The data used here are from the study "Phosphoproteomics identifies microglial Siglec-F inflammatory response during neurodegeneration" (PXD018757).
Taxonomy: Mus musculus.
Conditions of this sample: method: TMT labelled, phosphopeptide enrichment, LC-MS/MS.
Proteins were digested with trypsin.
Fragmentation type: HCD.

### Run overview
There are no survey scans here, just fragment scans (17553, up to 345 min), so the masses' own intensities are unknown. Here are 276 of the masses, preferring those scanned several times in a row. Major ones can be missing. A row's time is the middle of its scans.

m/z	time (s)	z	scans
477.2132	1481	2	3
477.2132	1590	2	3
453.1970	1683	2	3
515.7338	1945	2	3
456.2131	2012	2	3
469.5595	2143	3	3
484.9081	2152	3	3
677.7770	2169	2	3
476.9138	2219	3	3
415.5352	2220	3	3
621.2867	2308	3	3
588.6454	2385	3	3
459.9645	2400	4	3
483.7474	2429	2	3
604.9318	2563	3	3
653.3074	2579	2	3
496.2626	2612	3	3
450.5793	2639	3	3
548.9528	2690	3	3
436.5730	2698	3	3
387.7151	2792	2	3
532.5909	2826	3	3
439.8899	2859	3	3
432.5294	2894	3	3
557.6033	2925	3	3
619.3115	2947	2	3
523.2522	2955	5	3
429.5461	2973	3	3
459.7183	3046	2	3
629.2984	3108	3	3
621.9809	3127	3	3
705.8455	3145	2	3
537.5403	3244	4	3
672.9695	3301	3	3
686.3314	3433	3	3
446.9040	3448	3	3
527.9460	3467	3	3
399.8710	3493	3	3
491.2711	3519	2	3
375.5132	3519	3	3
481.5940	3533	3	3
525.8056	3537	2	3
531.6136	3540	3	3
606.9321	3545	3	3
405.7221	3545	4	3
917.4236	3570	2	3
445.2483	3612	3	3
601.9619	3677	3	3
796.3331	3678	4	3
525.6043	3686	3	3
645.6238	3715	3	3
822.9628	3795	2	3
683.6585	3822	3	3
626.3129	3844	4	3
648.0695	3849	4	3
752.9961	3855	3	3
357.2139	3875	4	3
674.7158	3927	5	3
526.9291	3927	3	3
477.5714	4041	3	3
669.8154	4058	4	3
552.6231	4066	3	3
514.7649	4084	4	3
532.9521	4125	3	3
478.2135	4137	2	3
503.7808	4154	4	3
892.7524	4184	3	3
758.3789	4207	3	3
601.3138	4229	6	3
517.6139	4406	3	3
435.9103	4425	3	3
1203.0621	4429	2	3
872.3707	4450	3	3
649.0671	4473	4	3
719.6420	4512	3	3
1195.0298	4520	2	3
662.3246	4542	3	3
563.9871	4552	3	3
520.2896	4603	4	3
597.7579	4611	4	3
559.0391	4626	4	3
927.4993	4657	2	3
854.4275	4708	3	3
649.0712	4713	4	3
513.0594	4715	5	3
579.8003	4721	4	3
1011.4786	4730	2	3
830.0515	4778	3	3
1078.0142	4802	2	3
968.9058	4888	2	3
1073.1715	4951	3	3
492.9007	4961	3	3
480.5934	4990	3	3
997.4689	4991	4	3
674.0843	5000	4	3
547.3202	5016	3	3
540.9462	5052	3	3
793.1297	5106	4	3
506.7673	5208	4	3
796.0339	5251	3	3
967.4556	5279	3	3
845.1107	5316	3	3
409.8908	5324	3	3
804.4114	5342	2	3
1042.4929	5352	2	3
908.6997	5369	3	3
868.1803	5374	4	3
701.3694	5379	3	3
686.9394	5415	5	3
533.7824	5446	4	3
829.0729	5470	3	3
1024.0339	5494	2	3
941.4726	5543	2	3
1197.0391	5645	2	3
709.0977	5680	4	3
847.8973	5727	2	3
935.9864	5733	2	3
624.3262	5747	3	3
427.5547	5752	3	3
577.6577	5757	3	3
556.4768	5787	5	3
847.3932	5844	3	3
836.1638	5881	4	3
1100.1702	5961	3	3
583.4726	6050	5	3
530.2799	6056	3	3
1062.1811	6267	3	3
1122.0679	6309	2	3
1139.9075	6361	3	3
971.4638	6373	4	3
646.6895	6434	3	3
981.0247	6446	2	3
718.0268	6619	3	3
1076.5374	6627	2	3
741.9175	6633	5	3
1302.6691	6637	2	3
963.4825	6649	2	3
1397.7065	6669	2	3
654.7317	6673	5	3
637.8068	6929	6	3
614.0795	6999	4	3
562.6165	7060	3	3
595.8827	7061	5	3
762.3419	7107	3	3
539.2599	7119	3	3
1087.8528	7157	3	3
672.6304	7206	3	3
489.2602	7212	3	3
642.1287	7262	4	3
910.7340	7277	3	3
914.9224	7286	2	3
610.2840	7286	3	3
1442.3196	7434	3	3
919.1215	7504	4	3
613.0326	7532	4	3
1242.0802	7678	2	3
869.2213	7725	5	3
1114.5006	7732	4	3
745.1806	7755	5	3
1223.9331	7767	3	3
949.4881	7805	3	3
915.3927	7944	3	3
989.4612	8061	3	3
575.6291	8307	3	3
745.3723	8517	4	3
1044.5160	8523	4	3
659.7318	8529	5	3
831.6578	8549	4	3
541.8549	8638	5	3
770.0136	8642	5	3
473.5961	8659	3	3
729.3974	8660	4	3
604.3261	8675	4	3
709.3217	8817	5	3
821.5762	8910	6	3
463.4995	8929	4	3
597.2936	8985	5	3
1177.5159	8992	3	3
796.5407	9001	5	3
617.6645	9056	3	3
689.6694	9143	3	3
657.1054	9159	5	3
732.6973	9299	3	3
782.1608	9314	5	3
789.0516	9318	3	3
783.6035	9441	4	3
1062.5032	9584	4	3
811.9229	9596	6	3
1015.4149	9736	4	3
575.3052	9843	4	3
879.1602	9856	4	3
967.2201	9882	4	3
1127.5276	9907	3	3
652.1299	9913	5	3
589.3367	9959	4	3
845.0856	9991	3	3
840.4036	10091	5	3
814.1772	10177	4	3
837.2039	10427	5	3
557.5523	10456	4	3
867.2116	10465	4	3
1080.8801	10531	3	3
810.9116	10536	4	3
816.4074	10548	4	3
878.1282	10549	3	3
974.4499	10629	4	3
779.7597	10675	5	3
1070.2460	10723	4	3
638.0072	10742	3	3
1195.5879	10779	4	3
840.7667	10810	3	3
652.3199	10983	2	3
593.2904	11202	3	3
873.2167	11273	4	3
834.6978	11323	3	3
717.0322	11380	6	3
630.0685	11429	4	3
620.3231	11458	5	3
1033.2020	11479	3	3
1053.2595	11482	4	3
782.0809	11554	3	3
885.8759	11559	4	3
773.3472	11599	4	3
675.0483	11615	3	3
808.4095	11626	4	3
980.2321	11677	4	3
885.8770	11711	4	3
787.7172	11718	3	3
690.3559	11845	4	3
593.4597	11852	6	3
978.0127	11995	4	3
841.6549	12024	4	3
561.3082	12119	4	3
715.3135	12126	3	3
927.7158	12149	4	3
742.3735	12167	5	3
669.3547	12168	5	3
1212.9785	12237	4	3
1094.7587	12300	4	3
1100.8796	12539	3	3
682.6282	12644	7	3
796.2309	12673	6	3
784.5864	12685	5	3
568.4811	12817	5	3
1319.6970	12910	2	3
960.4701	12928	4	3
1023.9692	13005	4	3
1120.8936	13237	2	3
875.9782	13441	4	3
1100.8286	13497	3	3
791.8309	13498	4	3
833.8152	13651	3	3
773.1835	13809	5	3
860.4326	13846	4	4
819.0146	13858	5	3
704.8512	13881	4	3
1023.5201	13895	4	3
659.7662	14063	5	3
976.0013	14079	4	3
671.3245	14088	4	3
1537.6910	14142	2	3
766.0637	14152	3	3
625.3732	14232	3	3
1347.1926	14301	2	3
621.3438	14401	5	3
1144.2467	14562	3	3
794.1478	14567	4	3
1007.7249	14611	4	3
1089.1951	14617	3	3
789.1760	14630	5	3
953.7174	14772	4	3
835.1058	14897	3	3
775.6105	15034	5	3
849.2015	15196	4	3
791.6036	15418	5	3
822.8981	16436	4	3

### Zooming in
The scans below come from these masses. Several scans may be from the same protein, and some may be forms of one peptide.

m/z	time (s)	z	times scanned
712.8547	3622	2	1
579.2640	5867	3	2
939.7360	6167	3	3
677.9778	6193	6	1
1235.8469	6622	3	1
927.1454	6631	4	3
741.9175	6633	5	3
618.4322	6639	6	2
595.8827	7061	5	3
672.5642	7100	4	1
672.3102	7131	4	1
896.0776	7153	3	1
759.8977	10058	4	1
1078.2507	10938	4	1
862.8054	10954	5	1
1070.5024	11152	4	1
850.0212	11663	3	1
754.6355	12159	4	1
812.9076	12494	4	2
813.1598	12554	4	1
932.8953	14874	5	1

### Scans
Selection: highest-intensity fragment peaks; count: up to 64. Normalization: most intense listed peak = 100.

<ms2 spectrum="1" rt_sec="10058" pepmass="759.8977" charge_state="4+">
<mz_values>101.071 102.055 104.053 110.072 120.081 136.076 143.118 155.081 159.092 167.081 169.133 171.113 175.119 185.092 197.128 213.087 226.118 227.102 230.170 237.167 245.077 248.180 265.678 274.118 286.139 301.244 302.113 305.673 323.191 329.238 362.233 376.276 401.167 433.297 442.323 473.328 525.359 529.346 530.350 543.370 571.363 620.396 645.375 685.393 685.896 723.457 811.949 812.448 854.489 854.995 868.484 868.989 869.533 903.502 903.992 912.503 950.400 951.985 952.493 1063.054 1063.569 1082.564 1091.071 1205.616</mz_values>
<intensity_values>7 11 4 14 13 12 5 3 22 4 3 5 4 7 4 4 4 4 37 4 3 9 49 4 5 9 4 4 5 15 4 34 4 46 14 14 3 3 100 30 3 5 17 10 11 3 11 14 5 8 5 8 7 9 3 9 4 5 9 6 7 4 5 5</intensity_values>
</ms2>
Assignments: 376.276 y1 | 433.297 y2 | 530.350 y3 | 265.678 y3²⁺ | 645.375 y4 | 323.191 y4²⁺ | 329.238 b1 | 442.323 b2 | 543.370 b3 | 869.533 b6 | 685.393 b10²⁺ | 912.503 y7-H2O | 525.359 b3-H2O | 723.457 b5-H2O | 811.949 b13-H3PO4²⁺ | 868.484 b14-H3PO4²⁺ | 951.985 b15-H2O²⁺ | 1091.071 b18-H3PO4²⁺ | 301.244 a1 | 143.118 int(GL-CO) | 155.081 int(PG) | 167.081 int(PS-H2O) | 171.113 int(GL) | 185.092 int(PS) | 213.087 int(DP) | 274.118 int(SW) | 286.139 int(DGL) | 302.113 int(WD) | 401.167 int(DGLD) | 101.071 Imm-Q | 104.053 Imm-M | 159.092 Imm-W | 230.170 tag ion | 685.896 b10²⁺ M+1 | 812.448 b13-H3PO4²⁺ M+1 | 868.989 b14-H3PO4²⁺ M+1 | 952.493 b15-H2O²⁺ M+1
Plausible peptides:
* [TMT6plex]-VLTPTQVMNRPSS[Phospho]ISWDGLDPGK[TMT6plex] - 50%
* [TMT6plex]-VLTPTQVMNRPS[Phospho]SISWDGLDPGK[TMT6plex] - 40%
Positional isomers that this scan does not fully resolve.
Source protein: Phosphatidylethanolamine-binding protein 1 (Pebp1, P70296)

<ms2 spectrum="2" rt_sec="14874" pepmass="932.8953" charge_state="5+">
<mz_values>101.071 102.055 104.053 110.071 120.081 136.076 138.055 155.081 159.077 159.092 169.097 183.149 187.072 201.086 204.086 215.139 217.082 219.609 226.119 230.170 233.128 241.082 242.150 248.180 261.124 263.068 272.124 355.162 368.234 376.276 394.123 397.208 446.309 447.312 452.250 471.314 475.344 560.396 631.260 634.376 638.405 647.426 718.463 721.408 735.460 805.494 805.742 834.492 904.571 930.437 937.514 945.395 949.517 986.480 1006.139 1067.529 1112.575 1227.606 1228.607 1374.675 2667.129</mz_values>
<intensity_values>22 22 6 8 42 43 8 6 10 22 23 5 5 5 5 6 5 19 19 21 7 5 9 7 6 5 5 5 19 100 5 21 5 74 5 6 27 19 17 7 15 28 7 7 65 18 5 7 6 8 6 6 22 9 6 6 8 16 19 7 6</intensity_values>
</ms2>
Assignments: 376.276 y1 | 475.344 y2 | 638.405 y3 | 735.460 y4 | 368.234 y4²⁺ | 937.514 y6 | 471.314 b2 | 634.376 b3 | 721.408 b4 | 834.492 b5 | 949.517 b6 | 1112.575 b7 | 1227.606 b8 | 1374.675 b9 | 159.077 int(GT) | 169.097 int(PA) | 201.086 int(AE) | 233.128 int(PY-CO) | 242.150 int(QL) | 261.124 int(PY) | 272.124 int(AAE) | 394.123 int(DYD) | 397.208 int(PALD) | 101.071 Imm-Q | 102.055 Imm-E | 104.053 Imm-M | 120.081 Imm-F | 136.076 Imm-Y | 230.170 tag ion | 1228.607 b8 M+1
Plausible peptides:
* [TMT6plex]-LQYSLDYDFQNNQLLVGIIQAAELPALDMGGTSDPYVK[TMT6plex] as its M+2 isotope - 60%
* [TMT6plex]-LQYSLDYDFQN[Deamidated]NQLLVGIIQAAELPALDMGGTSDPYVK[TMT6plex] as its M+1 isotope - 10%
* [TMT6plex]-LQYSLDYDFQNN[Deamidated]QLLVGIIQAAELPALDMGGTSDPYVK[TMT6plex] as its M+1 isotope - 10%
Either deamidation, or the instrument picked a heavier isotope.
Source protein: Synaptotagmin-1 (Syt1, P46096), if the peptide is right

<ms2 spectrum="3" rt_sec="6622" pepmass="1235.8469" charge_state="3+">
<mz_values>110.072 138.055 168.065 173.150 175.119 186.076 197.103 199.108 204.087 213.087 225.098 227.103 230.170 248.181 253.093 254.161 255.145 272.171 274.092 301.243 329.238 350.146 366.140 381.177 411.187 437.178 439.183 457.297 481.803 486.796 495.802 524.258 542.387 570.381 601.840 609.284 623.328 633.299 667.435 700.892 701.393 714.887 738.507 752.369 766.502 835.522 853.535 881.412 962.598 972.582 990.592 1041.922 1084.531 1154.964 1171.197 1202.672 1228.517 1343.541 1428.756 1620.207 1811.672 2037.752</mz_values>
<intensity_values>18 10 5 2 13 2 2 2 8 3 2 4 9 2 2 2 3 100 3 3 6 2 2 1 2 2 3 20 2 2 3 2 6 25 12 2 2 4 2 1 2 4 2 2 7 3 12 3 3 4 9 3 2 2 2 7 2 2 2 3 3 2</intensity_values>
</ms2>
Assignments: 175.119 y1 | 272.171 y2 | 524.258 y4 | 623.328 y5 | 752.369 y6 | 881.412 y7 | 329.238 b1 | 457.297 b2 | 570.381 b3 | 667.435 b4 | 766.502 b5 | 853.535 b6 | 990.592 b7 | 495.802 b7²⁺ | 1202.672 b9 | 601.840 b9²⁺ | 1428.756 b11 | 714.887 b11²⁺ | 254.161 y2-H2O | 255.145 y2-NH3 | 1228.517 y10-H3PO4 | 1343.541 y11-H3PO4 | 835.522 b6-H2O | 972.582 b7-H2O | 486.796 b7-H2O²⁺ | 301.243 a1 | 542.387 a3 | 738.507 a5 | 962.598 a7 | 197.103 int(SH-CO) | 199.108 int(PE-CO) | 213.087 int(PD) | 225.098 int(SH) | 227.103 int(PE) | 253.093 int(HD) | 350.146 int(HPD) | 437.178 int(SHPD) | 439.183 int(PDPE) | 633.299 int(PVSHPD) | 110.072 Imm-H | 230.170 tag ion
Plausible peptides:
* [TMT6plex]-VQIPVSHPDPEPVS[Phospho]DNEDDS[Phospho]YDEEVHDPR - 90%
Source protein: Tight junction protein 1 (Tjp1, P39447)

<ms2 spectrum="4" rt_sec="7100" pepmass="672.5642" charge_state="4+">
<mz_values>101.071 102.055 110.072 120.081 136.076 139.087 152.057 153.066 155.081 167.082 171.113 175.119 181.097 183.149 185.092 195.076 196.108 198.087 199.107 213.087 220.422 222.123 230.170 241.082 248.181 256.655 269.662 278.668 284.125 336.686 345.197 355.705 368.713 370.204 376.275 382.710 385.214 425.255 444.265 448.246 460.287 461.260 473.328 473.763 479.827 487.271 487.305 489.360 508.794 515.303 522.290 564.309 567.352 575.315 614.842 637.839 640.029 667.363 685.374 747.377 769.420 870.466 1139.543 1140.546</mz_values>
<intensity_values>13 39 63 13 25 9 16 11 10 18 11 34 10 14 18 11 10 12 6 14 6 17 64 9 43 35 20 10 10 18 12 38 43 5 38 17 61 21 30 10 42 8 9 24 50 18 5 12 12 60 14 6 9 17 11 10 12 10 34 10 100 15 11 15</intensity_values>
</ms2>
Assignments: 175.119 y1 | 460.287 y4 | 575.315 y5 | 336.686 y6²⁺ | 769.420 y7 | 385.214 y7²⁺ | 870.466 y8 | 345.197 b1 | 444.265 b2 | 515.303 b3 | 685.374 b5-H3PO4 | 487.305 a3 | 284.125 int(PDA) | 102.055 Imm-E | 230.170 tag ion
Plausible peptides:
* [TMT6plex]-DVATS[Phospho]PIS[Phospho]PTENNTTPPDALTR as its M+1 isotope - 60%
* [TMT6plex]-DVAT[Phospho]SPIS[Phospho]PTENNTTPPDALTR as its M+1 isotope - 15%
* [TMT6plex]-DVATS[Phospho]PISPT[Phospho]ENNTTPPDALTR as its M+1 isotope - 5%
Positional isomers that this scan does not fully resolve.
Source protein: Serine/threonine-protein kinase PAK 1 (Pak1, O88643), if the peptide is right

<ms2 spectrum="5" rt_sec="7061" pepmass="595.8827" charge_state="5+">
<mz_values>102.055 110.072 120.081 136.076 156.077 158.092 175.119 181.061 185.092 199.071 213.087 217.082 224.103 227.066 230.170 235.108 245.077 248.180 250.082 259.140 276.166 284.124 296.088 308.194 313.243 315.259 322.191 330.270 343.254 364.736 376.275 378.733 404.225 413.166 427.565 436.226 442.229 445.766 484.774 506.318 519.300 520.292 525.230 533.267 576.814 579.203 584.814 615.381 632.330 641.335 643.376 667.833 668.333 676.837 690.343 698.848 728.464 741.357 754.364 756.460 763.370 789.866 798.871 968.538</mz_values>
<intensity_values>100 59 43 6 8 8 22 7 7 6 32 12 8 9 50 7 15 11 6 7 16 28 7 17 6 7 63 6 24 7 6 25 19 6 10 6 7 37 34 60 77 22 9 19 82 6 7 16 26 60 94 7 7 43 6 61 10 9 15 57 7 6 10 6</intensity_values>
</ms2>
Assignments: 175.119 y1 | 276.166 y2 | 404.225 y3 | 533.267 y4 | 445.766 y5²⁺ | 519.300 y6²⁺ | 576.814 y7²⁺ | 641.335 y8²⁺ | 698.848 y9²⁺ | 763.370 y10²⁺ | 343.254 b1 | 506.318 b2 | 643.376 b3 | 322.191 b3²⁺ | 756.460 b4 | 378.733 b4²⁺ | 968.538 b6 | 484.774 b6²⁺ | 520.292 b7²⁺ | 584.814 b8²⁺ | 158.092 y1-NH3 | 259.140 y2-NH3 | 632.330 y8-H2O²⁺ | 754.364 y10-H2O²⁺ | 676.837 b10-H3PO4²⁺ | 741.357 b11-H3PO4²⁺ | 798.871 b12-H3PO4²⁺ | 315.259 a1 | 615.381 a3 | 728.464 a4 | 185.092 int(PD-CO) | 213.087 int(PD) | 217.082 int(DE-CO) | 227.066 int(DE-H2O) | 245.077 int(DE) | 284.124 int(PDA) | 413.166 int(PDAE) | 102.055 Imm-E | 110.072 Imm-H | 120.081 Imm-F | 136.076 Imm-Y | 230.170 tag ion
Plausible peptides:
* [TMT6plex]-IYHLPDAES[Phospho]DEDEDFK[TMT6plex]EQTR - 99%
Source protein: Septin-2 (Septin2, P42208)

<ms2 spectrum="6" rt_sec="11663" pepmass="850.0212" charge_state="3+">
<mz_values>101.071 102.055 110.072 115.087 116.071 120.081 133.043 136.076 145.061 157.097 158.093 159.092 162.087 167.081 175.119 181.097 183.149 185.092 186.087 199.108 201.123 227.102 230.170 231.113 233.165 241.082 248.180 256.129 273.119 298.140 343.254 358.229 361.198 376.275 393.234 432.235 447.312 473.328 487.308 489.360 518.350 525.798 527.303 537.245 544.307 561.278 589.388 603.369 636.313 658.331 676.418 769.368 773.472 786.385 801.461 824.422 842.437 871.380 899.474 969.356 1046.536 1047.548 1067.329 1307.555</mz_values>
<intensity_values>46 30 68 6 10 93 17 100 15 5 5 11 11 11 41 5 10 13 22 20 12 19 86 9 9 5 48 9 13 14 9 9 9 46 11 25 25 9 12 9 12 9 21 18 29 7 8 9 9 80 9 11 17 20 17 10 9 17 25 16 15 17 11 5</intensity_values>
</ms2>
Assignments: 175.119 y1 | 361.198 y2 | 432.235 y3 | 561.278 y4 | 658.331 y5 | 786.385 y6 | 899.474 y7 | 1046.536 y8 | 343.254 b1 | 1067.329 b6 | 158.093 y1-NH3 | 769.368 y6-NH3 | 527.303 b3-H3PO4 | 969.356 b6-H3PO4 | 273.119 int(SGQ) | 298.140 int(PEA) | 101.071 Imm-Q | 102.055 Imm-E | 120.081 Imm-F | 133.043 Imm-C(cam) | 136.076 Imm-Y | 159.092 Imm-W | 230.170 tag ion | 1047.548 y8 M+1
Plausible peptides:
* [TMT6plex]-LS[Phospho]DC[Carbamidomethyl]S[Phospho]DYSGQFLQPEAWR - 90%
Source protein: Voltage-dependent calcium channel gamma-7 subunit (Cacng7, P62956)

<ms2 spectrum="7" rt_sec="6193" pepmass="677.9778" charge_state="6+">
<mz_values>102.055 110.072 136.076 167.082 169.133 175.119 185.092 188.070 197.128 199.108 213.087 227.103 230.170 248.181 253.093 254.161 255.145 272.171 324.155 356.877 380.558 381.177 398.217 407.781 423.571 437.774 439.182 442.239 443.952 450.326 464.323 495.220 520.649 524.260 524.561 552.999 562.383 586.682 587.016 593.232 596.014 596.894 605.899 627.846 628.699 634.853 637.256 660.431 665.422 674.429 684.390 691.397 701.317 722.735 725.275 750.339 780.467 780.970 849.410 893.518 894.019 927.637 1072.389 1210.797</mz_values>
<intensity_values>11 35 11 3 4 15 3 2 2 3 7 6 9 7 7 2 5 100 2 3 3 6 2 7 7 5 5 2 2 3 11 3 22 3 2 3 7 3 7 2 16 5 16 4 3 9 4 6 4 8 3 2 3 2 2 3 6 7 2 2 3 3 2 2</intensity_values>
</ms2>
Assignments: 175.119 y1 | 272.171 y2 | 524.260 y4 | 407.781 b3²⁺ | 927.637 b4 | 464.323 b4²⁺ | 562.383 b6²⁺ | 1210.797 b7 | 605.899 b7²⁺ | 674.429 b8²⁺ | 780.467 b10²⁺ | 520.649 b10³⁺ | 552.999 b11³⁺ | 893.518 b12²⁺ | 596.014 b12³⁺ | 254.161 y2-H2O | 255.145 y2-NH3 | 596.894 b7-H2O²⁺ | 665.422 b8-H2O²⁺ | 169.133 int(PV-CO) | 185.092 int(PD-CO) | 197.128 int(PV) | 199.108 int(PE-CO) | 213.087 int(PD) | 227.103 int(PE) | 253.093 int(HD) | 324.155 int(PEP) | 439.182 int(PDPE) | 495.220 int(EEVH) | 102.055 Imm-E | 110.072 Imm-H | 136.076 Imm-Y | 230.170 tag ion | 780.970 b10²⁺ M+1 | 894.019 b12²⁺ M+1
Plausible peptides:
* [TMT6plex]-K[TMT6plex]VQIPVSHPDPEPVS[Phospho]DNEDDSY[Phospho]DEEVHDPR - 35%
* [TMT6plex]-K[TMT6plex]VQIPVSHPDPEPVSDNEDDS[Phospho]Y[Phospho]DEEVHDPR - 30%
* [TMT6plex]-K[TMT6plex]VQIPVSHPDPEPVS[Phospho]DNEDDS[Phospho]YDEEVHDPR - 25%
Positional isomers that this scan does not fully resolve.
Source protein: Tight junction protein 1 (Tjp1, P39447)

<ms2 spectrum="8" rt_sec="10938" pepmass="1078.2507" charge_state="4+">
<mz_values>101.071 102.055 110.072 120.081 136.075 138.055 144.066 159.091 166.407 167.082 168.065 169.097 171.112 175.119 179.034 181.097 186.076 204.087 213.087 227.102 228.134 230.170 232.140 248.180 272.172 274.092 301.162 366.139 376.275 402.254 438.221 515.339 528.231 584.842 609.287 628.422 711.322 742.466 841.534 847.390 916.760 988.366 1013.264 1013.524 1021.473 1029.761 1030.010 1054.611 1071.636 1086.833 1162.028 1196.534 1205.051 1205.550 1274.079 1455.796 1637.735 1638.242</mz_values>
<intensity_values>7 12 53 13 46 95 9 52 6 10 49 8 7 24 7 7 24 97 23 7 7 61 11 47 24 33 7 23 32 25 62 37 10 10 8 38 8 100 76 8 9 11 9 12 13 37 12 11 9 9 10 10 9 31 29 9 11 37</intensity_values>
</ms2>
Assignments: 175.119 y1 | 232.140 y2 | 402.254 b2 | 515.339 b3 | 628.422 b4 | 742.466 b5 | 841.534 b6 | 1455.796 b12 | 301.162 y3-H3PO4 | 438.221 y4-H3PO4 | 711.322 y7-H3PO4 | 528.231 int(PDLSD) | 101.071 Imm-Q | 102.055 Imm-E | 110.072 Imm-H | 230.170 tag ion
Plausible peptides:
* [TMT6plex]-ATLLNVPDLSDSIHS[Phospho]ANASERDDISEIQSLASDHS[Phospho]GR - 15%
* [TMT6plex]-ATLLNVPDLSDSIHSANAS[Phospho]ERDDISEIQSLASDHS[Phospho]GR - 15%
* [TMT6plex]-ATLLNVPDLSDSIHSANASERDDISEIQS[Phospho]LASDHS[Phospho]GR - 15%
* [TMT6plex]-ATLLNVPDLSDSIHSANASERDDIS[Phospho]EIQSLASDHS[Phospho]GR - 15%
Positional isomers that this scan does not fully resolve.
Source protein: Tight junction protein 1 (Tjp1, P39447), if the peptide is right

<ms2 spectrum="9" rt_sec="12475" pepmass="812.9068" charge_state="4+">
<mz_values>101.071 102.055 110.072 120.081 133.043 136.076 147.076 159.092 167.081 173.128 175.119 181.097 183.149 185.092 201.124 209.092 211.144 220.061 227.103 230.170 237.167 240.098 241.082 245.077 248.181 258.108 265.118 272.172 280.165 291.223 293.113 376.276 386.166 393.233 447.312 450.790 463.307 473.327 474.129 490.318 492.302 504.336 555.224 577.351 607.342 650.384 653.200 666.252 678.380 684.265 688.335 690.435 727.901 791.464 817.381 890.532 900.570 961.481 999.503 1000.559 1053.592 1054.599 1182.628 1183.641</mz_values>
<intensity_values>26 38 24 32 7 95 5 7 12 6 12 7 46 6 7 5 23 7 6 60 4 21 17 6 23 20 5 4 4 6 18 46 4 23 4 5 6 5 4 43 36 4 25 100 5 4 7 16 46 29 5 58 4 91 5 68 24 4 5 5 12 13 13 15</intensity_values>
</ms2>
Assignments: 376.276 y1 | 490.318 y2 | 577.351 y3 | 690.435 y4 | 900.570 y6 | 450.790 y6²⁺ | 393.233 b1 | 492.302 b2 | 678.380 b3 | 791.464 b4 | 890.532 b5 | 1053.592 b6 | 650.384 a3 | 173.128 int(LS-CO) | 183.149 int(PL-CO) | 201.124 int(LS) | 209.092 int(EP-H2O) | 211.144 int(PL) | 227.103 int(EP) | 240.098 int(EQ-H2O) | 245.077 int(DE) | 258.108 int(EQ) | 265.118 int(YE-CO) | 293.113 int(YE) | 386.166 int(QEQ) | 653.200 int(PLS[Phospho]C[Carbamidomethyl]D) | 101.071 Imm-Q | 102.055 Imm-E | 133.043 Imm-C(cam) | 136.076 Imm-Y | 159.092 Imm-W | 230.170 tag ion | 1054.599 b6 M+1
Plausible peptides:
* [TMT6plex]-YVWLVYEQEQPLS[Phospho]C[Carbamidomethyl]DEPILSNK[TMT6plex] - 98%
Source protein: Phosphatidylethanolamine-binding protein 1 (Pebp1, P70296)

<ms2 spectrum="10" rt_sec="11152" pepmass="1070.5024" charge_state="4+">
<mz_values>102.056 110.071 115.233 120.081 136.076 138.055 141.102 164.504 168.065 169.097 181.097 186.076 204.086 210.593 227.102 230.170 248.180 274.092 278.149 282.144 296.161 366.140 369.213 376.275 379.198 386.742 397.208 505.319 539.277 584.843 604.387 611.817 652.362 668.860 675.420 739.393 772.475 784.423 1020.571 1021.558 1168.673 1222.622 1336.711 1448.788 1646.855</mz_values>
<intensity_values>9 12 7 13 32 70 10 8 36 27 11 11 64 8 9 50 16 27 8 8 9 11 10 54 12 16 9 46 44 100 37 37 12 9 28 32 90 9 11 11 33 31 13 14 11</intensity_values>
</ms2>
Assignments: 376.275 y1 | 652.362 b4 | 739.393 b5 | 1336.711 b11 | 668.860 b11²⁺ | 102.056 Imm-E | 136.076 Imm-Y | 230.170 tag ion
Plausible peptides:
* [TMT6plex]-TGYTSRGSPLSPQSSIDSELSTSELEDDSIS[Phospho]M[Oxidation]GYK[TMT6plex] - 15%
* [TMT6plex]-TGYTSRGSPLSPQSSIDSELSTSELEDDS[Phospho]ISM[Oxidation]GYK[TMT6plex] - 10%
* [TMT6plex]-TGYTSRGSPLSPQSSIDSELSTSELEDDSISM[Oxidation]GY[Phospho]K[TMT6plex] - 5%
* [TMT6plex]-TGYTSRGSPLSPQSSIDS[Phospho]ELSTSELEDDSISM[Oxidation]GYK[TMT6plex] - 5%
Positional isomers that this scan does not fully resolve.
Source protein: SLAIN motif family, member 1 (Slain1, F7D4S5), if the peptide is right

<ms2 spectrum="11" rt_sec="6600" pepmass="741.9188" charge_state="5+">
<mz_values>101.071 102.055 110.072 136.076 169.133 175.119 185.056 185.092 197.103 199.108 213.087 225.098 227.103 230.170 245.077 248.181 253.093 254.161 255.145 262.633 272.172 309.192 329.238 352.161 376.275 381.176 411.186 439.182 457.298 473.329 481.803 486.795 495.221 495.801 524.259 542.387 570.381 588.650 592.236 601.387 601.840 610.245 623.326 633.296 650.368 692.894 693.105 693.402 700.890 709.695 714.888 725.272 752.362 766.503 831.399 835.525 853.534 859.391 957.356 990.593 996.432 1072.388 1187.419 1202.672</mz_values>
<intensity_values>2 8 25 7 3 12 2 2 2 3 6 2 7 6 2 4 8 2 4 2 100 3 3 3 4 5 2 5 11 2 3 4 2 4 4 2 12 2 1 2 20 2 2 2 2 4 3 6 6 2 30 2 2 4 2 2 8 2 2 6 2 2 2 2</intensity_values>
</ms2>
Assignments: 175.119 y1 | 272.172 y2 | 524.259 y4 | 262.633 y4²⁺ | 623.326 y5 | 752.362 y6 | 996.432 y8 | 329.238 b1 | 457.298 b2 | 570.381 b3 | 766.503 b5 | 853.534 b6 | 990.593 b7 | 495.801 b7²⁺ | 1202.672 b9 | 601.840 b9²⁺ | 650.368 b10²⁺ | 714.888 b11²⁺ | 254.161 y2-H2O | 255.145 y2-NH3 | 835.525 b6-H2O | 486.795 b7-H2O²⁺ | 542.387 a3 | 185.092 int(PD-CO) | 197.103 int(SH-CO) | 199.108 int(PE-CO) | 213.087 int(PD) | 225.098 int(SH) | 227.103 int(PE) | 245.077 int(ED) | 253.093 int(HD) | 352.161 int(VHD) | 439.182 int(PDPE) | 495.221 int(EEVH) | 633.296 int(PVSHPD) | 101.071 Imm-Q | 102.055 Imm-E | 110.072 Imm-H | 136.076 Imm-Y | 230.170 tag ion
Plausible peptides:
* [TMT6plex]-VQIPVSHPDPEPVS[Phospho]DNEDDSY[Phospho]DEEVHDPR - 40%
* [TMT6plex]-VQIPVSHPDPEPVSDNEDDS[Phospho]Y[Phospho]DEEVHDPR - 30%
* [TMT6plex]-VQIPVSHPDPEPVS[Phospho]DNEDDS[Phospho]YDEEVHDPR - 25%
Positional isomers that this scan does not fully resolve.
Source protein: Tight junction protein 1 (Tjp1, P39447)

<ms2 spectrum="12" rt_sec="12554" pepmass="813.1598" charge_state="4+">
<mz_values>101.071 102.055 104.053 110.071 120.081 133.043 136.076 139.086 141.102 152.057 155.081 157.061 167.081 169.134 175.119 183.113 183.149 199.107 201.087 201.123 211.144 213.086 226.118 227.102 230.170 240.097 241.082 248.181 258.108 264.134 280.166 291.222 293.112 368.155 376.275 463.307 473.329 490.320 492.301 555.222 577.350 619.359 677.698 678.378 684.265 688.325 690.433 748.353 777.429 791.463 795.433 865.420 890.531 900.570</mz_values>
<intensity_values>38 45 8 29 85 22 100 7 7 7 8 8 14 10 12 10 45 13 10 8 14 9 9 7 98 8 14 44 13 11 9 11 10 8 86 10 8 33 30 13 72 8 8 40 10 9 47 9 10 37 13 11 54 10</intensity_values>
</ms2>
Assignments: 376.275 y1 | 490.320 y2 | 577.350 y3 | 690.433 y4 | 900.570 y6 | 492.301 b2 | 678.378 b3 | 791.463 b4 | 890.531 b5 | 183.113 int(LS-H2O) | 183.149 int(PL-CO) | 199.107 int(EP-CO) | 201.123 int(LS) | 211.144 int(PL) | 226.118 int(QP) | 227.102 int(EP) | 240.097 int(EQ-H2O) | 258.108 int(EQ) | 101.071 Imm-Q | 102.055 Imm-E | 133.043 Imm-C(cam) | 136.076 Imm-Y | 230.170 tag ion
Plausible peptides:
* [TMT6plex]-YVWLVY[Phospho]EQEQPLSC[Carbamidomethyl]DEPILSNK[TMT6plex] as its M+1 isotope - 65%
* [TMT6plex]-YVWLVYEQEQPLS[Phospho]C[Carbamidomethyl]DEPILSNK[TMT6plex] as its M+1 isotope - 25%
Positional isomers that this scan does not fully resolve.
Source protein: Phosphatidylethanolamine-binding protein 1 (Pebp1, P70296)

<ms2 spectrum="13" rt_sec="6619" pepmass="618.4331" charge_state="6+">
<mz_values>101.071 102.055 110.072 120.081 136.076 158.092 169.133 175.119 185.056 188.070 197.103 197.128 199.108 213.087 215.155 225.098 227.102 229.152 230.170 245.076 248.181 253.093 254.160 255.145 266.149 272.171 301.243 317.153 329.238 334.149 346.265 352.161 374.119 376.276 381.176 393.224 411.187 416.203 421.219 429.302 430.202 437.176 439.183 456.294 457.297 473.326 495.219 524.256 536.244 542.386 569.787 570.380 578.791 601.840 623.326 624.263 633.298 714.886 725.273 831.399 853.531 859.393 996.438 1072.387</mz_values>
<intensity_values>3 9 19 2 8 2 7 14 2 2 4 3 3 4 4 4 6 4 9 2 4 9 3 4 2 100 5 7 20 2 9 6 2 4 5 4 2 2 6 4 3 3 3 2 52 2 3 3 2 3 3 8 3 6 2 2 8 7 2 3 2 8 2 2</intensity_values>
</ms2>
Assignments: 175.119 y1 | 272.171 y2 | 524.256 y4 | 623.326 y5 | 996.438 y8 | 329.238 b1 | 457.297 b2 | 570.380 b3 | 853.531 b6 | 601.840 b9²⁺ | 714.886 b11²⁺ | 158.092 y1-NH3 | 254.160 y2-H2O | 255.145 y2-NH3 | 301.243 a1 | 429.302 a2 | 542.386 a3 | 169.133 int(PV-CO) | 197.103 int(SH-CO) | 197.128 int(PV) | 199.108 int(PE-CO) | 213.087 int(PD) | 225.098 int(SH) | 227.102 int(PE) | 245.076 int(ED) | 253.093 int(HD) | 352.161 int(VHD) | 374.119 int(DEE) | 421.219 int(PVSH) | 437.176 int(SHPD) | 439.183 int(PDPE) | 495.219 int(EEVH) | 633.298 int(PVSHPD) | 101.071 Imm-Q | 102.055 Imm-E | 110.072 Imm-H | 136.076 Imm-Y | 230.170 tag ion
Plausible peptides:
* [TMT6plex]-VQIPVSHPDPEPVS[Phospho]DNEDDSY[Phospho]DEEVHDPR - 40%
* [TMT6plex]-VQIPVSHPDPEPVSDNEDDS[Phospho]Y[Phospho]DEEVHDPR - 30%
* [TMT6plex]-VQIPVSHPDPEPVS[Phospho]DNEDDS[Phospho]YDEEVHDPR - 20%
Positional isomers that this scan does not fully resolve.
Source protein: Tight junction protein 1 (Tjp1, P39447)

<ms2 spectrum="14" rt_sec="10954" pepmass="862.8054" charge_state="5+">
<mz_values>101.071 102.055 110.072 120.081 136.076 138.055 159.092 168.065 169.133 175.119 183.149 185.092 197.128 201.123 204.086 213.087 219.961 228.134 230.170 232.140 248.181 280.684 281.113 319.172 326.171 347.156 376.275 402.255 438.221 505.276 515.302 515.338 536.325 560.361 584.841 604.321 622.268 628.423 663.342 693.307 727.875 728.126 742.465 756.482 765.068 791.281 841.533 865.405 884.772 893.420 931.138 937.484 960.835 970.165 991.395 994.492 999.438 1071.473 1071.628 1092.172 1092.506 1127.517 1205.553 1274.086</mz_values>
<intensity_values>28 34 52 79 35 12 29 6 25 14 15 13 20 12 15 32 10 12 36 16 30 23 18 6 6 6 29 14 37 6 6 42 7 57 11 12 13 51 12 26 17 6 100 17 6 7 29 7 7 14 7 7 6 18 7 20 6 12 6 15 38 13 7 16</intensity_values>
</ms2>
Assignments: 175.119 y1 | 232.140 y2 | 402.255 b2 | 515.338 b3 | 628.423 b4 | 742.465 b5 | 841.533 b6 | 438.221 y4-H3PO4 | 791.281 y7-H3PO4 | 991.395 y9-H3PO4 | 326.171 int(PDL) | 101.071 Imm-Q | 102.055 Imm-E | 110.072 Imm-H | 230.170 tag ion
Plausible peptides:
* [TMT6plex]-ATLLNVPDLSDSIHSANASERDDISEIQSLAS[Phospho]DHS[Phospho]GR - 60%
* [TMT6plex]-ATLLNVPDLSDSIHSANASERDDISEIQS[Phospho]LASDHS[Phospho]GR - 5%
Positional isomers that this scan does not fully resolve.
Source protein: Tight junction protein 1 (Tjp1, P39447), if the peptide is right

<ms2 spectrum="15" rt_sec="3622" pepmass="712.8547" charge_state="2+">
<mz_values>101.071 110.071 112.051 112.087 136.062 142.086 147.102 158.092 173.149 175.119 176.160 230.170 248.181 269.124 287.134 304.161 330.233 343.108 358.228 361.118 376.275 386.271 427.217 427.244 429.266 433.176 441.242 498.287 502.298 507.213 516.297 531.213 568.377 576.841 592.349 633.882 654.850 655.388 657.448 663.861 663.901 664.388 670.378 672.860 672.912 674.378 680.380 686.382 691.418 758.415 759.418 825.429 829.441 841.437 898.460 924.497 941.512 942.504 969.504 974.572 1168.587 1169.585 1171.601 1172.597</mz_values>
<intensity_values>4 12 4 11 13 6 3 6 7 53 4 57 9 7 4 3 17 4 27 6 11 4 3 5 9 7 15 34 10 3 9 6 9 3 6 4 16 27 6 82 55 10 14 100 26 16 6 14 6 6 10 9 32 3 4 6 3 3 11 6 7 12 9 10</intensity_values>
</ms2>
Assignments: 175.119 y1 | 304.161 y2 | 502.298 y4 | 829.441 y7 | 358.228 b1 | 429.266 b2 | 158.092 y1-NH3 | 287.134 y2-NH3 | 898.460 y8-H3PO4 | 969.504 y9-H3PO4 | 498.287 b3-H3PO4 | 825.429 b6-H3PO4 | 924.497 b7-H3PO4 | 330.233 a1 | 663.861 precursor-H3PO4²⁺ | 427.217 int(PTEV) | 101.071 Imm-Q | 112.087 Imm-R-NH3 | 230.170 tag ion
Plausible peptides:
* [TMT6plex]-QAS[Phospho]PTEVVER - 98%
Source protein: Pumilio homolog 2 (Pum2, Q80U58)

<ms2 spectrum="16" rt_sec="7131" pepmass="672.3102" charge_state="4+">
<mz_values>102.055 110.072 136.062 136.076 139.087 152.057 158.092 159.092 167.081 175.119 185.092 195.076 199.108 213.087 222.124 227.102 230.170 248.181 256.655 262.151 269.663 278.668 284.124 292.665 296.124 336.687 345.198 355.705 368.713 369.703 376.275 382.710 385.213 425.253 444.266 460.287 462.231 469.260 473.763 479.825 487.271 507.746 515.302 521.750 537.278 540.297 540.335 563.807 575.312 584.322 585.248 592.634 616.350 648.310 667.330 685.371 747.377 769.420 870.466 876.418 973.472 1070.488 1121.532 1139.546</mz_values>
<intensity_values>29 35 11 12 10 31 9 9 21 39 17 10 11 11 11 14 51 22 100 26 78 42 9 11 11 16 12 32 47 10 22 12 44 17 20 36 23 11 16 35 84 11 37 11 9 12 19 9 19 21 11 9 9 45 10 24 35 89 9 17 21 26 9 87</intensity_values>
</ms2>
Assignments: 175.119 y1 | 460.287 y4 | 575.312 y5 | 336.687 y6²⁺ | 769.420 y7 | 385.213 y7²⁺ | 870.466 y8 | 345.198 b1 | 444.266 b2 | 515.302 b3 | 616.350 b4 | 158.092 y1-NH3 | 685.371 b5-H3PO4 | 284.124 int(PDA) | 102.055 Imm-E | 230.170 tag ion
Plausible peptides:
* [TMT6plex]-DVATS[Phospho]PIS[Phospho]PTENNTTPPDALTR - 75%
* [TMT6plex]-DVATS[Phospho]PISPT[Phospho]ENNTTPPDALTR - 10%
* [TMT6plex]-DVATS[Phospho]PISPTENNT[Phospho]TPPDALTR - 5%
Positional isomers that this scan does not fully resolve.
Source protein: Serine/threonine-protein kinase PAK 1 (Pak1, O88643)

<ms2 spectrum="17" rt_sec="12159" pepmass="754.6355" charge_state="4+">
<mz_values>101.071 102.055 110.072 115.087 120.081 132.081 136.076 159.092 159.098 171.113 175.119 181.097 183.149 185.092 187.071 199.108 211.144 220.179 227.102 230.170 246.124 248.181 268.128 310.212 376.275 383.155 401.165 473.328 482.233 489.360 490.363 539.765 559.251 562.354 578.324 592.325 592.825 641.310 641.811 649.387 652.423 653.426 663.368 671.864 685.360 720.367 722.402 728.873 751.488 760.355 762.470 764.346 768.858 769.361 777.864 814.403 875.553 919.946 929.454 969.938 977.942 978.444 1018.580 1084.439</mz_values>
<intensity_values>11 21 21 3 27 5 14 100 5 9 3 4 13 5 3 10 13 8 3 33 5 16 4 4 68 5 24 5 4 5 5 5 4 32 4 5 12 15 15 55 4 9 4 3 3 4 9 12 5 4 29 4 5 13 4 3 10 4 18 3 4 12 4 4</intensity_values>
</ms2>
Assignments: 376.275 y1 | 562.354 y2 | 649.387 y3 | 762.470 y4 | 875.553 y5 | 641.310 b10²⁺ | 777.864 b12²⁺ | 977.942 b16²⁺ | 539.765 b8-H2O²⁺ | 592.325 b10-H3PO4²⁺ | 685.360 b11-H3PO4²⁺ | 728.873 b12-H3PO4²⁺ | 768.858 b12-H2O²⁺ | 171.113 int(PT-CO) | 181.097 int(PT-H2O) | 185.092 int(SP) | 199.108 int(PT) | 401.165 int(PTSD) | 101.071 Imm-Q | 159.092 Imm-W | 230.170 tag ion | 641.811 b10²⁺ M+1
Plausible peptides:
* [TMT6plex]-RLSNASAS[Phospho]GQWSPTSDWILSWK[TMT6plex] - 55%
* [TMT6plex]-RLSNAS[Phospho]ASGQWSPTSDWILSWK[TMT6plex] - 30%
Positional isomers that this scan does not fully resolve.
Source protein: Protein HID1 (Hid1, Q8R1F6)

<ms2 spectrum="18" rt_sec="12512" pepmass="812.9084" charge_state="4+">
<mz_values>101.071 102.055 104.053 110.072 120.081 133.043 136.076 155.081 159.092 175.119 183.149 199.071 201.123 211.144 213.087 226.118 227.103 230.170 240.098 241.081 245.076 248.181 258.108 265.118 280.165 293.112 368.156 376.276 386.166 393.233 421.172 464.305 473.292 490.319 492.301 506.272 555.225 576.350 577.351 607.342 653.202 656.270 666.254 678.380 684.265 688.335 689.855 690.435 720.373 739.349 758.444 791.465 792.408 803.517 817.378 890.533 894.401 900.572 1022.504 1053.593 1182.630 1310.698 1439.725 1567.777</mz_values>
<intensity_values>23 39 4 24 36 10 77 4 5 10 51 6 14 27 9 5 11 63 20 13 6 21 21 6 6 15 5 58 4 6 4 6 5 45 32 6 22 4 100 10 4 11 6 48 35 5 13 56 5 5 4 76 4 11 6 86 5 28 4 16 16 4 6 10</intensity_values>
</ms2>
Same precursor as scan 9. Shared peaks include scan 9's b4, b5, b6, y1, y2, y3, y4 and y6.
Assignments: 376.276 y1 | 490.319 y2 | 577.351 y3 | 690.435 y4 | 803.517 y5 | 900.572 y6 | 393.233 b1 | 492.301 b2 | 678.380 b3 | 791.465 b4 | 890.533 b5 | 1053.593 b6 | 1182.630 b7 | 1310.698 b8 | 473.292 y2-NH3 | 464.305 a2 | 183.149 int(PL-CO) | 201.123 int(LS) | 211.144 int(PL) | 226.118 int(QP) | 227.103 int(EP) | 240.098 int(EQ-H2O) | 245.076 int(DE) | 258.108 int(EQ) | 265.118 int(YE-CO) | 293.112 int(YE) | 368.156 int(QEQ-H2O) | 386.166 int(QEQ) | 421.172 int(YEQ) | 653.202 int(PLS[Phospho]C[Carbamidomethyl]D) | 101.071 Imm-Q | 102.055 Imm-E | 133.043 Imm-C(cam) | 136.076 Imm-Y | 159.092 Imm-W | 230.170 tag ion
Plausible peptides:
* [TMT6plex]-YVWLVYEQEQPLS[Phospho]C[Carbamidomethyl]DEPILSNK[TMT6plex] - 99%
Source protein: Phosphatidylethanolamine-binding protein 1 (Pebp1, P70296)

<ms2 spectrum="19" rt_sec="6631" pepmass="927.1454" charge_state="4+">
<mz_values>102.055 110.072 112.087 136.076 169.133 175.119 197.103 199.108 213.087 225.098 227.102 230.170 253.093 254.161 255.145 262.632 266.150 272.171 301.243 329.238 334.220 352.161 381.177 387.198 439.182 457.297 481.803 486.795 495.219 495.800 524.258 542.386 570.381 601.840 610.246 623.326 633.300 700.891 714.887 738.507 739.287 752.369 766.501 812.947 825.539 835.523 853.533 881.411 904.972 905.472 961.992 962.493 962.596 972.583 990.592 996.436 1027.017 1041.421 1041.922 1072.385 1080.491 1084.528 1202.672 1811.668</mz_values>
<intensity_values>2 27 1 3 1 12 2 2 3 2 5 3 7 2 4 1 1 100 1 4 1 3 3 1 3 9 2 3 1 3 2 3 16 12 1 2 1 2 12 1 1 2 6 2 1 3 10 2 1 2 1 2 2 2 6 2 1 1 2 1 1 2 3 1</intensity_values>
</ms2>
Same neutral mass as scan 3, in a different charge state and at about the same time. A modification may sit on another residue here, which would move the fragments between the two sites. The peaks in common include that scan's b9²⁺, b11²⁺, y1, y2, y4, y5, y6 and y7.
Assignments: 175.119 y1 | 272.171 y2 | 387.198 y3 | 524.258 y4 | 262.632 y4²⁺ | 623.326 y5 | 752.369 y6 | 881.411 y7 | 996.436 y8 | 329.238 b1 | 457.297 b2 | 570.381 b3 | 766.501 b5 | 853.533 b6 | 990.592 b7 | 495.800 b7²⁺ | 1202.672 b9 | 601.840 b9²⁺ | 714.887 b11²⁺ | 812.947 b13²⁺ | 254.161 y2-H2O | 255.145 y2-NH3 | 835.523 b6-H2O | 972.583 b7-H2O | 486.795 b7-H2O²⁺ | 904.972 b15-H3PO4²⁺ | 961.992 b16-H3PO4²⁺ | 301.243 a1 | 542.386 a3 | 738.507 a5 | 825.539 a6 | 962.596 a7 | 197.103 int(SH-CO) | 199.108 int(PE-CO) | 213.087 int(PD) | 225.098 int(SH) | 227.102 int(PE) | 253.093 int(HD) | 352.161 int(VHD) | 439.182 int(PDPE) | 495.219 int(EEVH) | 633.300 int(PVSHPD) | 102.055 Imm-E | 110.072 Imm-H | 112.087 Imm-R-NH3 | 136.076 Imm-Y | 230.170 tag ion | 905.472 b15-H3PO4²⁺ M+1 | 962.493 b16-H3PO4²⁺ M+1
Plausible peptides:
* [TMT6plex]-VQIPVSHPDPEPVS[Phospho]DNEDDSY[Phospho]DEEVHDPR - 50%
* [TMT6plex]-VQIPVSHPDPEPVS[Phospho]DNEDDS[Phospho]YDEEVHDPR - 45%
Positional isomers that this scan does not fully resolve.
Source protein: Tight junction protein 1 (Tjp1, P39447)

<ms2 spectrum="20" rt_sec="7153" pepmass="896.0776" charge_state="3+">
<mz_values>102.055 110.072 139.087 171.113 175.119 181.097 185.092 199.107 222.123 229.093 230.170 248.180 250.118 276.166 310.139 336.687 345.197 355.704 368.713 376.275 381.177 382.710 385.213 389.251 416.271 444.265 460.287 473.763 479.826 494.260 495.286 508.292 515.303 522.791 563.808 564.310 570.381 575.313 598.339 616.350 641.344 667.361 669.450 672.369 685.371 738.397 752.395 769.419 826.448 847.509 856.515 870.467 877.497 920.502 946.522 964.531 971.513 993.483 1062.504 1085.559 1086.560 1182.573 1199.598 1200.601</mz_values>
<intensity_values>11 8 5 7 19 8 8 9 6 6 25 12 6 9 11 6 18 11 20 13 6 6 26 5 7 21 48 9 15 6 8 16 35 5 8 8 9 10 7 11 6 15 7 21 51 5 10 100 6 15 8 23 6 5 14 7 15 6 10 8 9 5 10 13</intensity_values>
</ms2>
Assignments: 175.119 y1 | 276.166 y2 | 389.251 y3 | 460.287 y4 | 575.313 y5 | 672.369 y6 | 336.687 y6²⁺ | 769.419 y7 | 385.213 y7²⁺ | 870.467 y8 | 971.513 y9 | 1085.559 y10 | 1199.598 y11 | 345.197 b1 | 444.265 b2 | 515.303 b3 | 616.350 b4 | 993.483 b7 | 752.395 y7-NH3 | 1182.573 y11-NH3 | 598.339 b4-H2O | 685.371 b5-H3PO4 | 1062.504 b8-H3PO4 | 416.271 a2 | 171.113 int(VA) | 181.097 int(PT-H2O) | 199.107 int(PT) | 229.093 int(NN) | 310.139 int(PPD) | 381.177 int(PPDA) | 494.260 int(PPDAL) | 102.055 Imm-E | 230.170 tag ion | 1086.560 y10 M+1 | 1200.601 y11 M+1
Plausible peptides:
* [TMT6plex]-DVATS[Phospho]PIS[Phospho]PTENNTTPPDALTR - 95%
Source protein: Serine/threonine-protein kinase PAK 1 (Pak1, O88643)

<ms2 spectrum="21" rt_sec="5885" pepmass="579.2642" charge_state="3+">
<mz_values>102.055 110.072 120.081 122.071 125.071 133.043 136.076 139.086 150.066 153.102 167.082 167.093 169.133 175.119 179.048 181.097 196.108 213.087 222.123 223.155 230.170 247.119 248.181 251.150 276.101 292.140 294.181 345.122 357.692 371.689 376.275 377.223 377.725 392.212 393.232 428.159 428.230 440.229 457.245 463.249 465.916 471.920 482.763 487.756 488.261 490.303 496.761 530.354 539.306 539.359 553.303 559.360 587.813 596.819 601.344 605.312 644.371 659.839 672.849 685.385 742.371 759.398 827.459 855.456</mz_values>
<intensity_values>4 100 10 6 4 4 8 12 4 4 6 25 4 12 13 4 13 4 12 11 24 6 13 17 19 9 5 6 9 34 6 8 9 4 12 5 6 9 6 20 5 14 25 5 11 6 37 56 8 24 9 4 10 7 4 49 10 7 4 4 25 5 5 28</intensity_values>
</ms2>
Assignments: 179.048 y1 | 276.101 y2 | 393.232 b1 | 605.312 b3 | 742.371 b4 | 371.689 b4²⁺ | 855.456 b5 | 428.230 b5²⁺ | 496.761 b6²⁺ | 553.303 b7²⁺ | 596.819 b8²⁺ | 345.122 y3-H3PO4 | 487.756 b6-H2O²⁺ | 587.813 b8-H2O²⁺ | 827.459 a5 | 213.087 int(PD) | 223.155 int(HL-CO) | 251.150 int(HL) | 110.072 Imm-H | 133.043 Imm-C(cam) | 136.076 Imm-Y | 230.170 tag ion
Plausible peptides:
* [TMT6plex]-YPDHLHISTS[Phospho]PC[Carbamidomethyl] - 85%
* [TMT6plex]-YPDHLHIS[Phospho]TSPC[Carbamidomethyl] - 5%
Positional isomers that this scan does not fully resolve.
Source protein: Voltage-dependent calcium channel gamma-7 subunit (Cacng7, P62956)

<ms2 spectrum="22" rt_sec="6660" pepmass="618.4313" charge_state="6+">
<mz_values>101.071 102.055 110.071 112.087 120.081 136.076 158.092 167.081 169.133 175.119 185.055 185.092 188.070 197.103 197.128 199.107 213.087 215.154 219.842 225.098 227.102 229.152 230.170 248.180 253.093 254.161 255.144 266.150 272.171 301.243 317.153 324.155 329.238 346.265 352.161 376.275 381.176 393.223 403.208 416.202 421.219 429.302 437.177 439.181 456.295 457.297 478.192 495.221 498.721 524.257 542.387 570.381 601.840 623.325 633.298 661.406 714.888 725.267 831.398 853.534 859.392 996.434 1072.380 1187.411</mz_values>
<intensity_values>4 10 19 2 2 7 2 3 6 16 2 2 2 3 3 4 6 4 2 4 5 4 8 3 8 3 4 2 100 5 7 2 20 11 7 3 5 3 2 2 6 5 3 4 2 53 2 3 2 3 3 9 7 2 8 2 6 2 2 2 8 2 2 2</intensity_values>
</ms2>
Assignments: 175.119 y1 | 272.171 y2 | 524.257 y4 | 623.325 y5 | 996.434 y8 | 498.721 y8²⁺ | 329.238 b1 | 457.297 b2 | 570.381 b3 | 853.534 b6 | 601.840 b9²⁺ | 714.888 b11²⁺ | 158.092 y1-NH3 | 254.161 y2-H2O | 255.144 y2-NH3 | 301.243 a1 | 429.302 a2 | 542.387 a3 | 169.133 int(PV-CO) | 185.092 int(PD-CO) | 197.103 int(SH-CO) | 197.128 int(PV) | 199.107 int(PE-CO) | 213.087 int(PD) | 225.098 int(SH) | 227.102 int(PE) | 253.093 int(HD) | 324.155 int(PEP) | 352.161 int(VHD) | 421.219 int(PVSH) | 437.177 int(SHPD) | 439.181 int(PDPE) | 495.221 int(EEVH) | 633.298 int(PVSHPD) | 101.071 Imm-Q | 102.055 Imm-E | 110.071 Imm-H | 112.087 Imm-R-NH3 | 136.076 Imm-Y | 230.170 tag ion
Plausible peptides:
* [TMT6plex]-VQIPVSHPDPEPVS[Phospho]DNEDDSY[Phospho]DEEVHDPR - 40%
* [TMT6plex]-VQIPVSHPDPEPVSDNEDDS[Phospho]Y[Phospho]DEEVHDPR - 25%
* [TMT6plex]-VQIPVSHPDPEPVS[Phospho]DNEDDS[Phospho]YDEEVHDPR - 20%
Positional isomers that this scan does not fully resolve.
Source protein: Tight junction protein 1 (Tjp1, P39447)

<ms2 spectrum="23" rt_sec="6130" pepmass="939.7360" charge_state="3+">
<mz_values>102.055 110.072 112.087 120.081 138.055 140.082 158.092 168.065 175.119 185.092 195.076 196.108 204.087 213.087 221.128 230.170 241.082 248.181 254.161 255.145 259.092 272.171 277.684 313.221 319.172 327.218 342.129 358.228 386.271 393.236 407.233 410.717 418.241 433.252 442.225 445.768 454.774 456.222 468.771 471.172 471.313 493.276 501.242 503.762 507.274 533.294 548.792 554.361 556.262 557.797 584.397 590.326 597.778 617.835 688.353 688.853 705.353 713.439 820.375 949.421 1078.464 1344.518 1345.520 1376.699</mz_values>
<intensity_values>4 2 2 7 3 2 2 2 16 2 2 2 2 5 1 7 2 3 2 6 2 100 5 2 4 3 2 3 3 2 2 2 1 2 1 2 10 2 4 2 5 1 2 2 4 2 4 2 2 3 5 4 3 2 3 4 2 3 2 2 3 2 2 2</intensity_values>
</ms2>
Assignments: 175.119 y1 | 272.171 y2 | 501.242 y4 | 1344.518 y11 | 386.271 b1 | 456.222 b5²⁺ | 556.262 b7²⁺ | 158.092 y1-NH3 | 254.161 y2-H2O | 255.145 y2-NH3 | 554.361 b3-H3PO4 | 277.684 b3-H3PO4²⁺ | 327.218 b4-H3PO4²⁺ | 407.233 b5-H3PO4²⁺ | 507.274 b7-H3PO4²⁺ | 557.797 b8-H3PO4²⁺ | 597.778 b8-H2O²⁺ | 688.353 b10-H3PO4²⁺ | 185.092 int(PD-CO) | 213.087 int(PD) | 241.082 int(EE-H2O) | 259.092 int(EE) | 342.129 int(PDE) | 471.172 int(PDEE) | 102.055 Imm-E | 112.087 Imm-R-NH3 | 120.081 Imm-F | 230.170 tag ion | 688.853 b10-H3PO4²⁺ M+1 | 1345.520 y11 M+1
Plausible peptides:
* [TMT6plex]-RVS[Phospho]VC[Carbamidomethyl]AETFNPDEEEEDNDPR - 99%
Source protein: cAMP-dependent protein kinase type II-alpha regulatory subunit (Prkar2a, P12367)

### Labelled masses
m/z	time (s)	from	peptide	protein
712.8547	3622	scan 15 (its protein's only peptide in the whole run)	[TMT6plex]-QAS[Phospho]PTEVVER	Pum2 (rests on one peptide)
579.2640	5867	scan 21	[TMT6plex]-YPDHLHISTS[Phospho]PC[Carbamidomethyl] (site uncertain)	Cacng7
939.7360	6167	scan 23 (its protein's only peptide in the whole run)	[TMT6plex]-RVS[Phospho]VC[Carbamidomethyl]AETFNPDEEEEDNDPR	Prkar2a (rests on one peptide)
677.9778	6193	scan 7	[TMT6plex]-K[TMT6plex]VQIPVSHPDPEPVS[Phospho]DNEDDSY[Phospho]DEEVHDPR (site uncertain)	Tjp1
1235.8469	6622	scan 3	[TMT6plex]-VQIPVSHPDPEPVS[Phospho]DNEDDS[Phospho]YDEEVHDPR	Tjp1
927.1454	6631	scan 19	[TMT6plex]-VQIPVSHPDPEPVS[Phospho]DNEDDSY[Phospho]DEEVHDPR (site uncertain)	Tjp1
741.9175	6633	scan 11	[TMT6plex]-VQIPVSHPDPEPVS[Phospho]DNEDDSY[Phospho]DEEVHDPR (site uncertain)	Tjp1
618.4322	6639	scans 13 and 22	[TMT6plex]-VQIPVSHPDPEPVS[Phospho]DNEDDSY[Phospho]DEEVHDPR (site uncertain)	Tjp1
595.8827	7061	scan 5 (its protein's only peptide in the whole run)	[TMT6plex]-IYHLPDAES[Phospho]DEDEDFK[TMT6plex]EQTR	Septin2 (rests on one peptide)
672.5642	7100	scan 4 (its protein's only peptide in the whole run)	[TMT6plex]-DVATS[Phospho]PIS[Phospho]PTENNTTPPDALTR as its M+1 isotope (uncertain)	Pak1, if the peptide is right (rests on one peptide)
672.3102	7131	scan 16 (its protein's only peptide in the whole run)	[TMT6plex]-DVATS[Phospho]PIS[Phospho]PTENNTTPPDALTR (site uncertain)	Pak1 (rests on one peptide)
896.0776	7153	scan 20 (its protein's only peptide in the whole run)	[TMT6plex]-DVATS[Phospho]PIS[Phospho]PTENNTTPPDALTR	Pak1 (rests on one peptide)
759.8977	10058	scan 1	[TMT6plex]-VLTPTQVMNRPSS[Phospho]ISWDGLDPGK[TMT6plex] (site uncertain)	Pebp1
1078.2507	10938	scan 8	[TMT6plex]-ATLLNVPDLSDSIHS[Phospho]ANASERDDISEIQSLASDHS[Phospho]GR (only a guess)	Tjp1, if the peptide is right
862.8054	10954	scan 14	[TMT6plex]-ATLLNVPDLSDSIHSANASERDDISEIQSLAS[Phospho]DHS[Phospho]GR (uncertain)	Tjp1, if the peptide is right
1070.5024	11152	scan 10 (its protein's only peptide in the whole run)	[TMT6plex]-TGYTSRGSPLSPQSSIDSELSTSELEDDSIS[Phospho]M[Oxidation]GYK[TMT6plex] (only a guess)	Slain1, if the peptide is right (rests on one peptide)
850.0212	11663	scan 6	[TMT6plex]-LS[Phospho]DC[Carbamidomethyl]S[Phospho]DYSGQFLQPEAWR	Cacng7
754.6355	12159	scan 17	[TMT6plex]-RLSNASAS[Phospho]GQWSPTSDWILSWK[TMT6plex] (site uncertain)	Hid1
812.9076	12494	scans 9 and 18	[TMT6plex]-YVWLVYEQEQPLS[Phospho]C[Carbamidomethyl]DEPILSNK[TMT6plex]	Pebp1
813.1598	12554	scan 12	[TMT6plex]-YVWLVY[Phospho]EQEQPLSC[Carbamidomethyl]DEPILSNK[TMT6plex] as its M+1 isotope (site uncertain)	Pebp1
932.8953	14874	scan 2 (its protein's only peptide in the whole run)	[TMT6plex]-LQYSLDYDFQNNQLLVGIIQAAELPALDMGGTSDPYVK[TMT6plex] as its M+2 isotope (uncertain)	Syt1, if the peptide is right (rests on one peptide)

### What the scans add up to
- Scans 1, 9, 12 and 18: 2 peptides of Phosphatidylethanolamine-binding protein 1 (Pebp1, P70296). These scans cover residues 40-62 and 120-141 of its 187 residues.
- Scans 3, 7, 11, 13, 19 and 22: 2 peptides of Tight junction protein 1 (Tjp1, P39447). These scans cover residues 111-140 of its 1745 residues. Scans 8 and 14 may belong here too.
- Scans 6 and 21: 2 peptides of Voltage-dependent calcium channel gamma-7 subunit (Cacng7, P62956). These scans cover residues 221-238 and 264-275 of its 275 residues.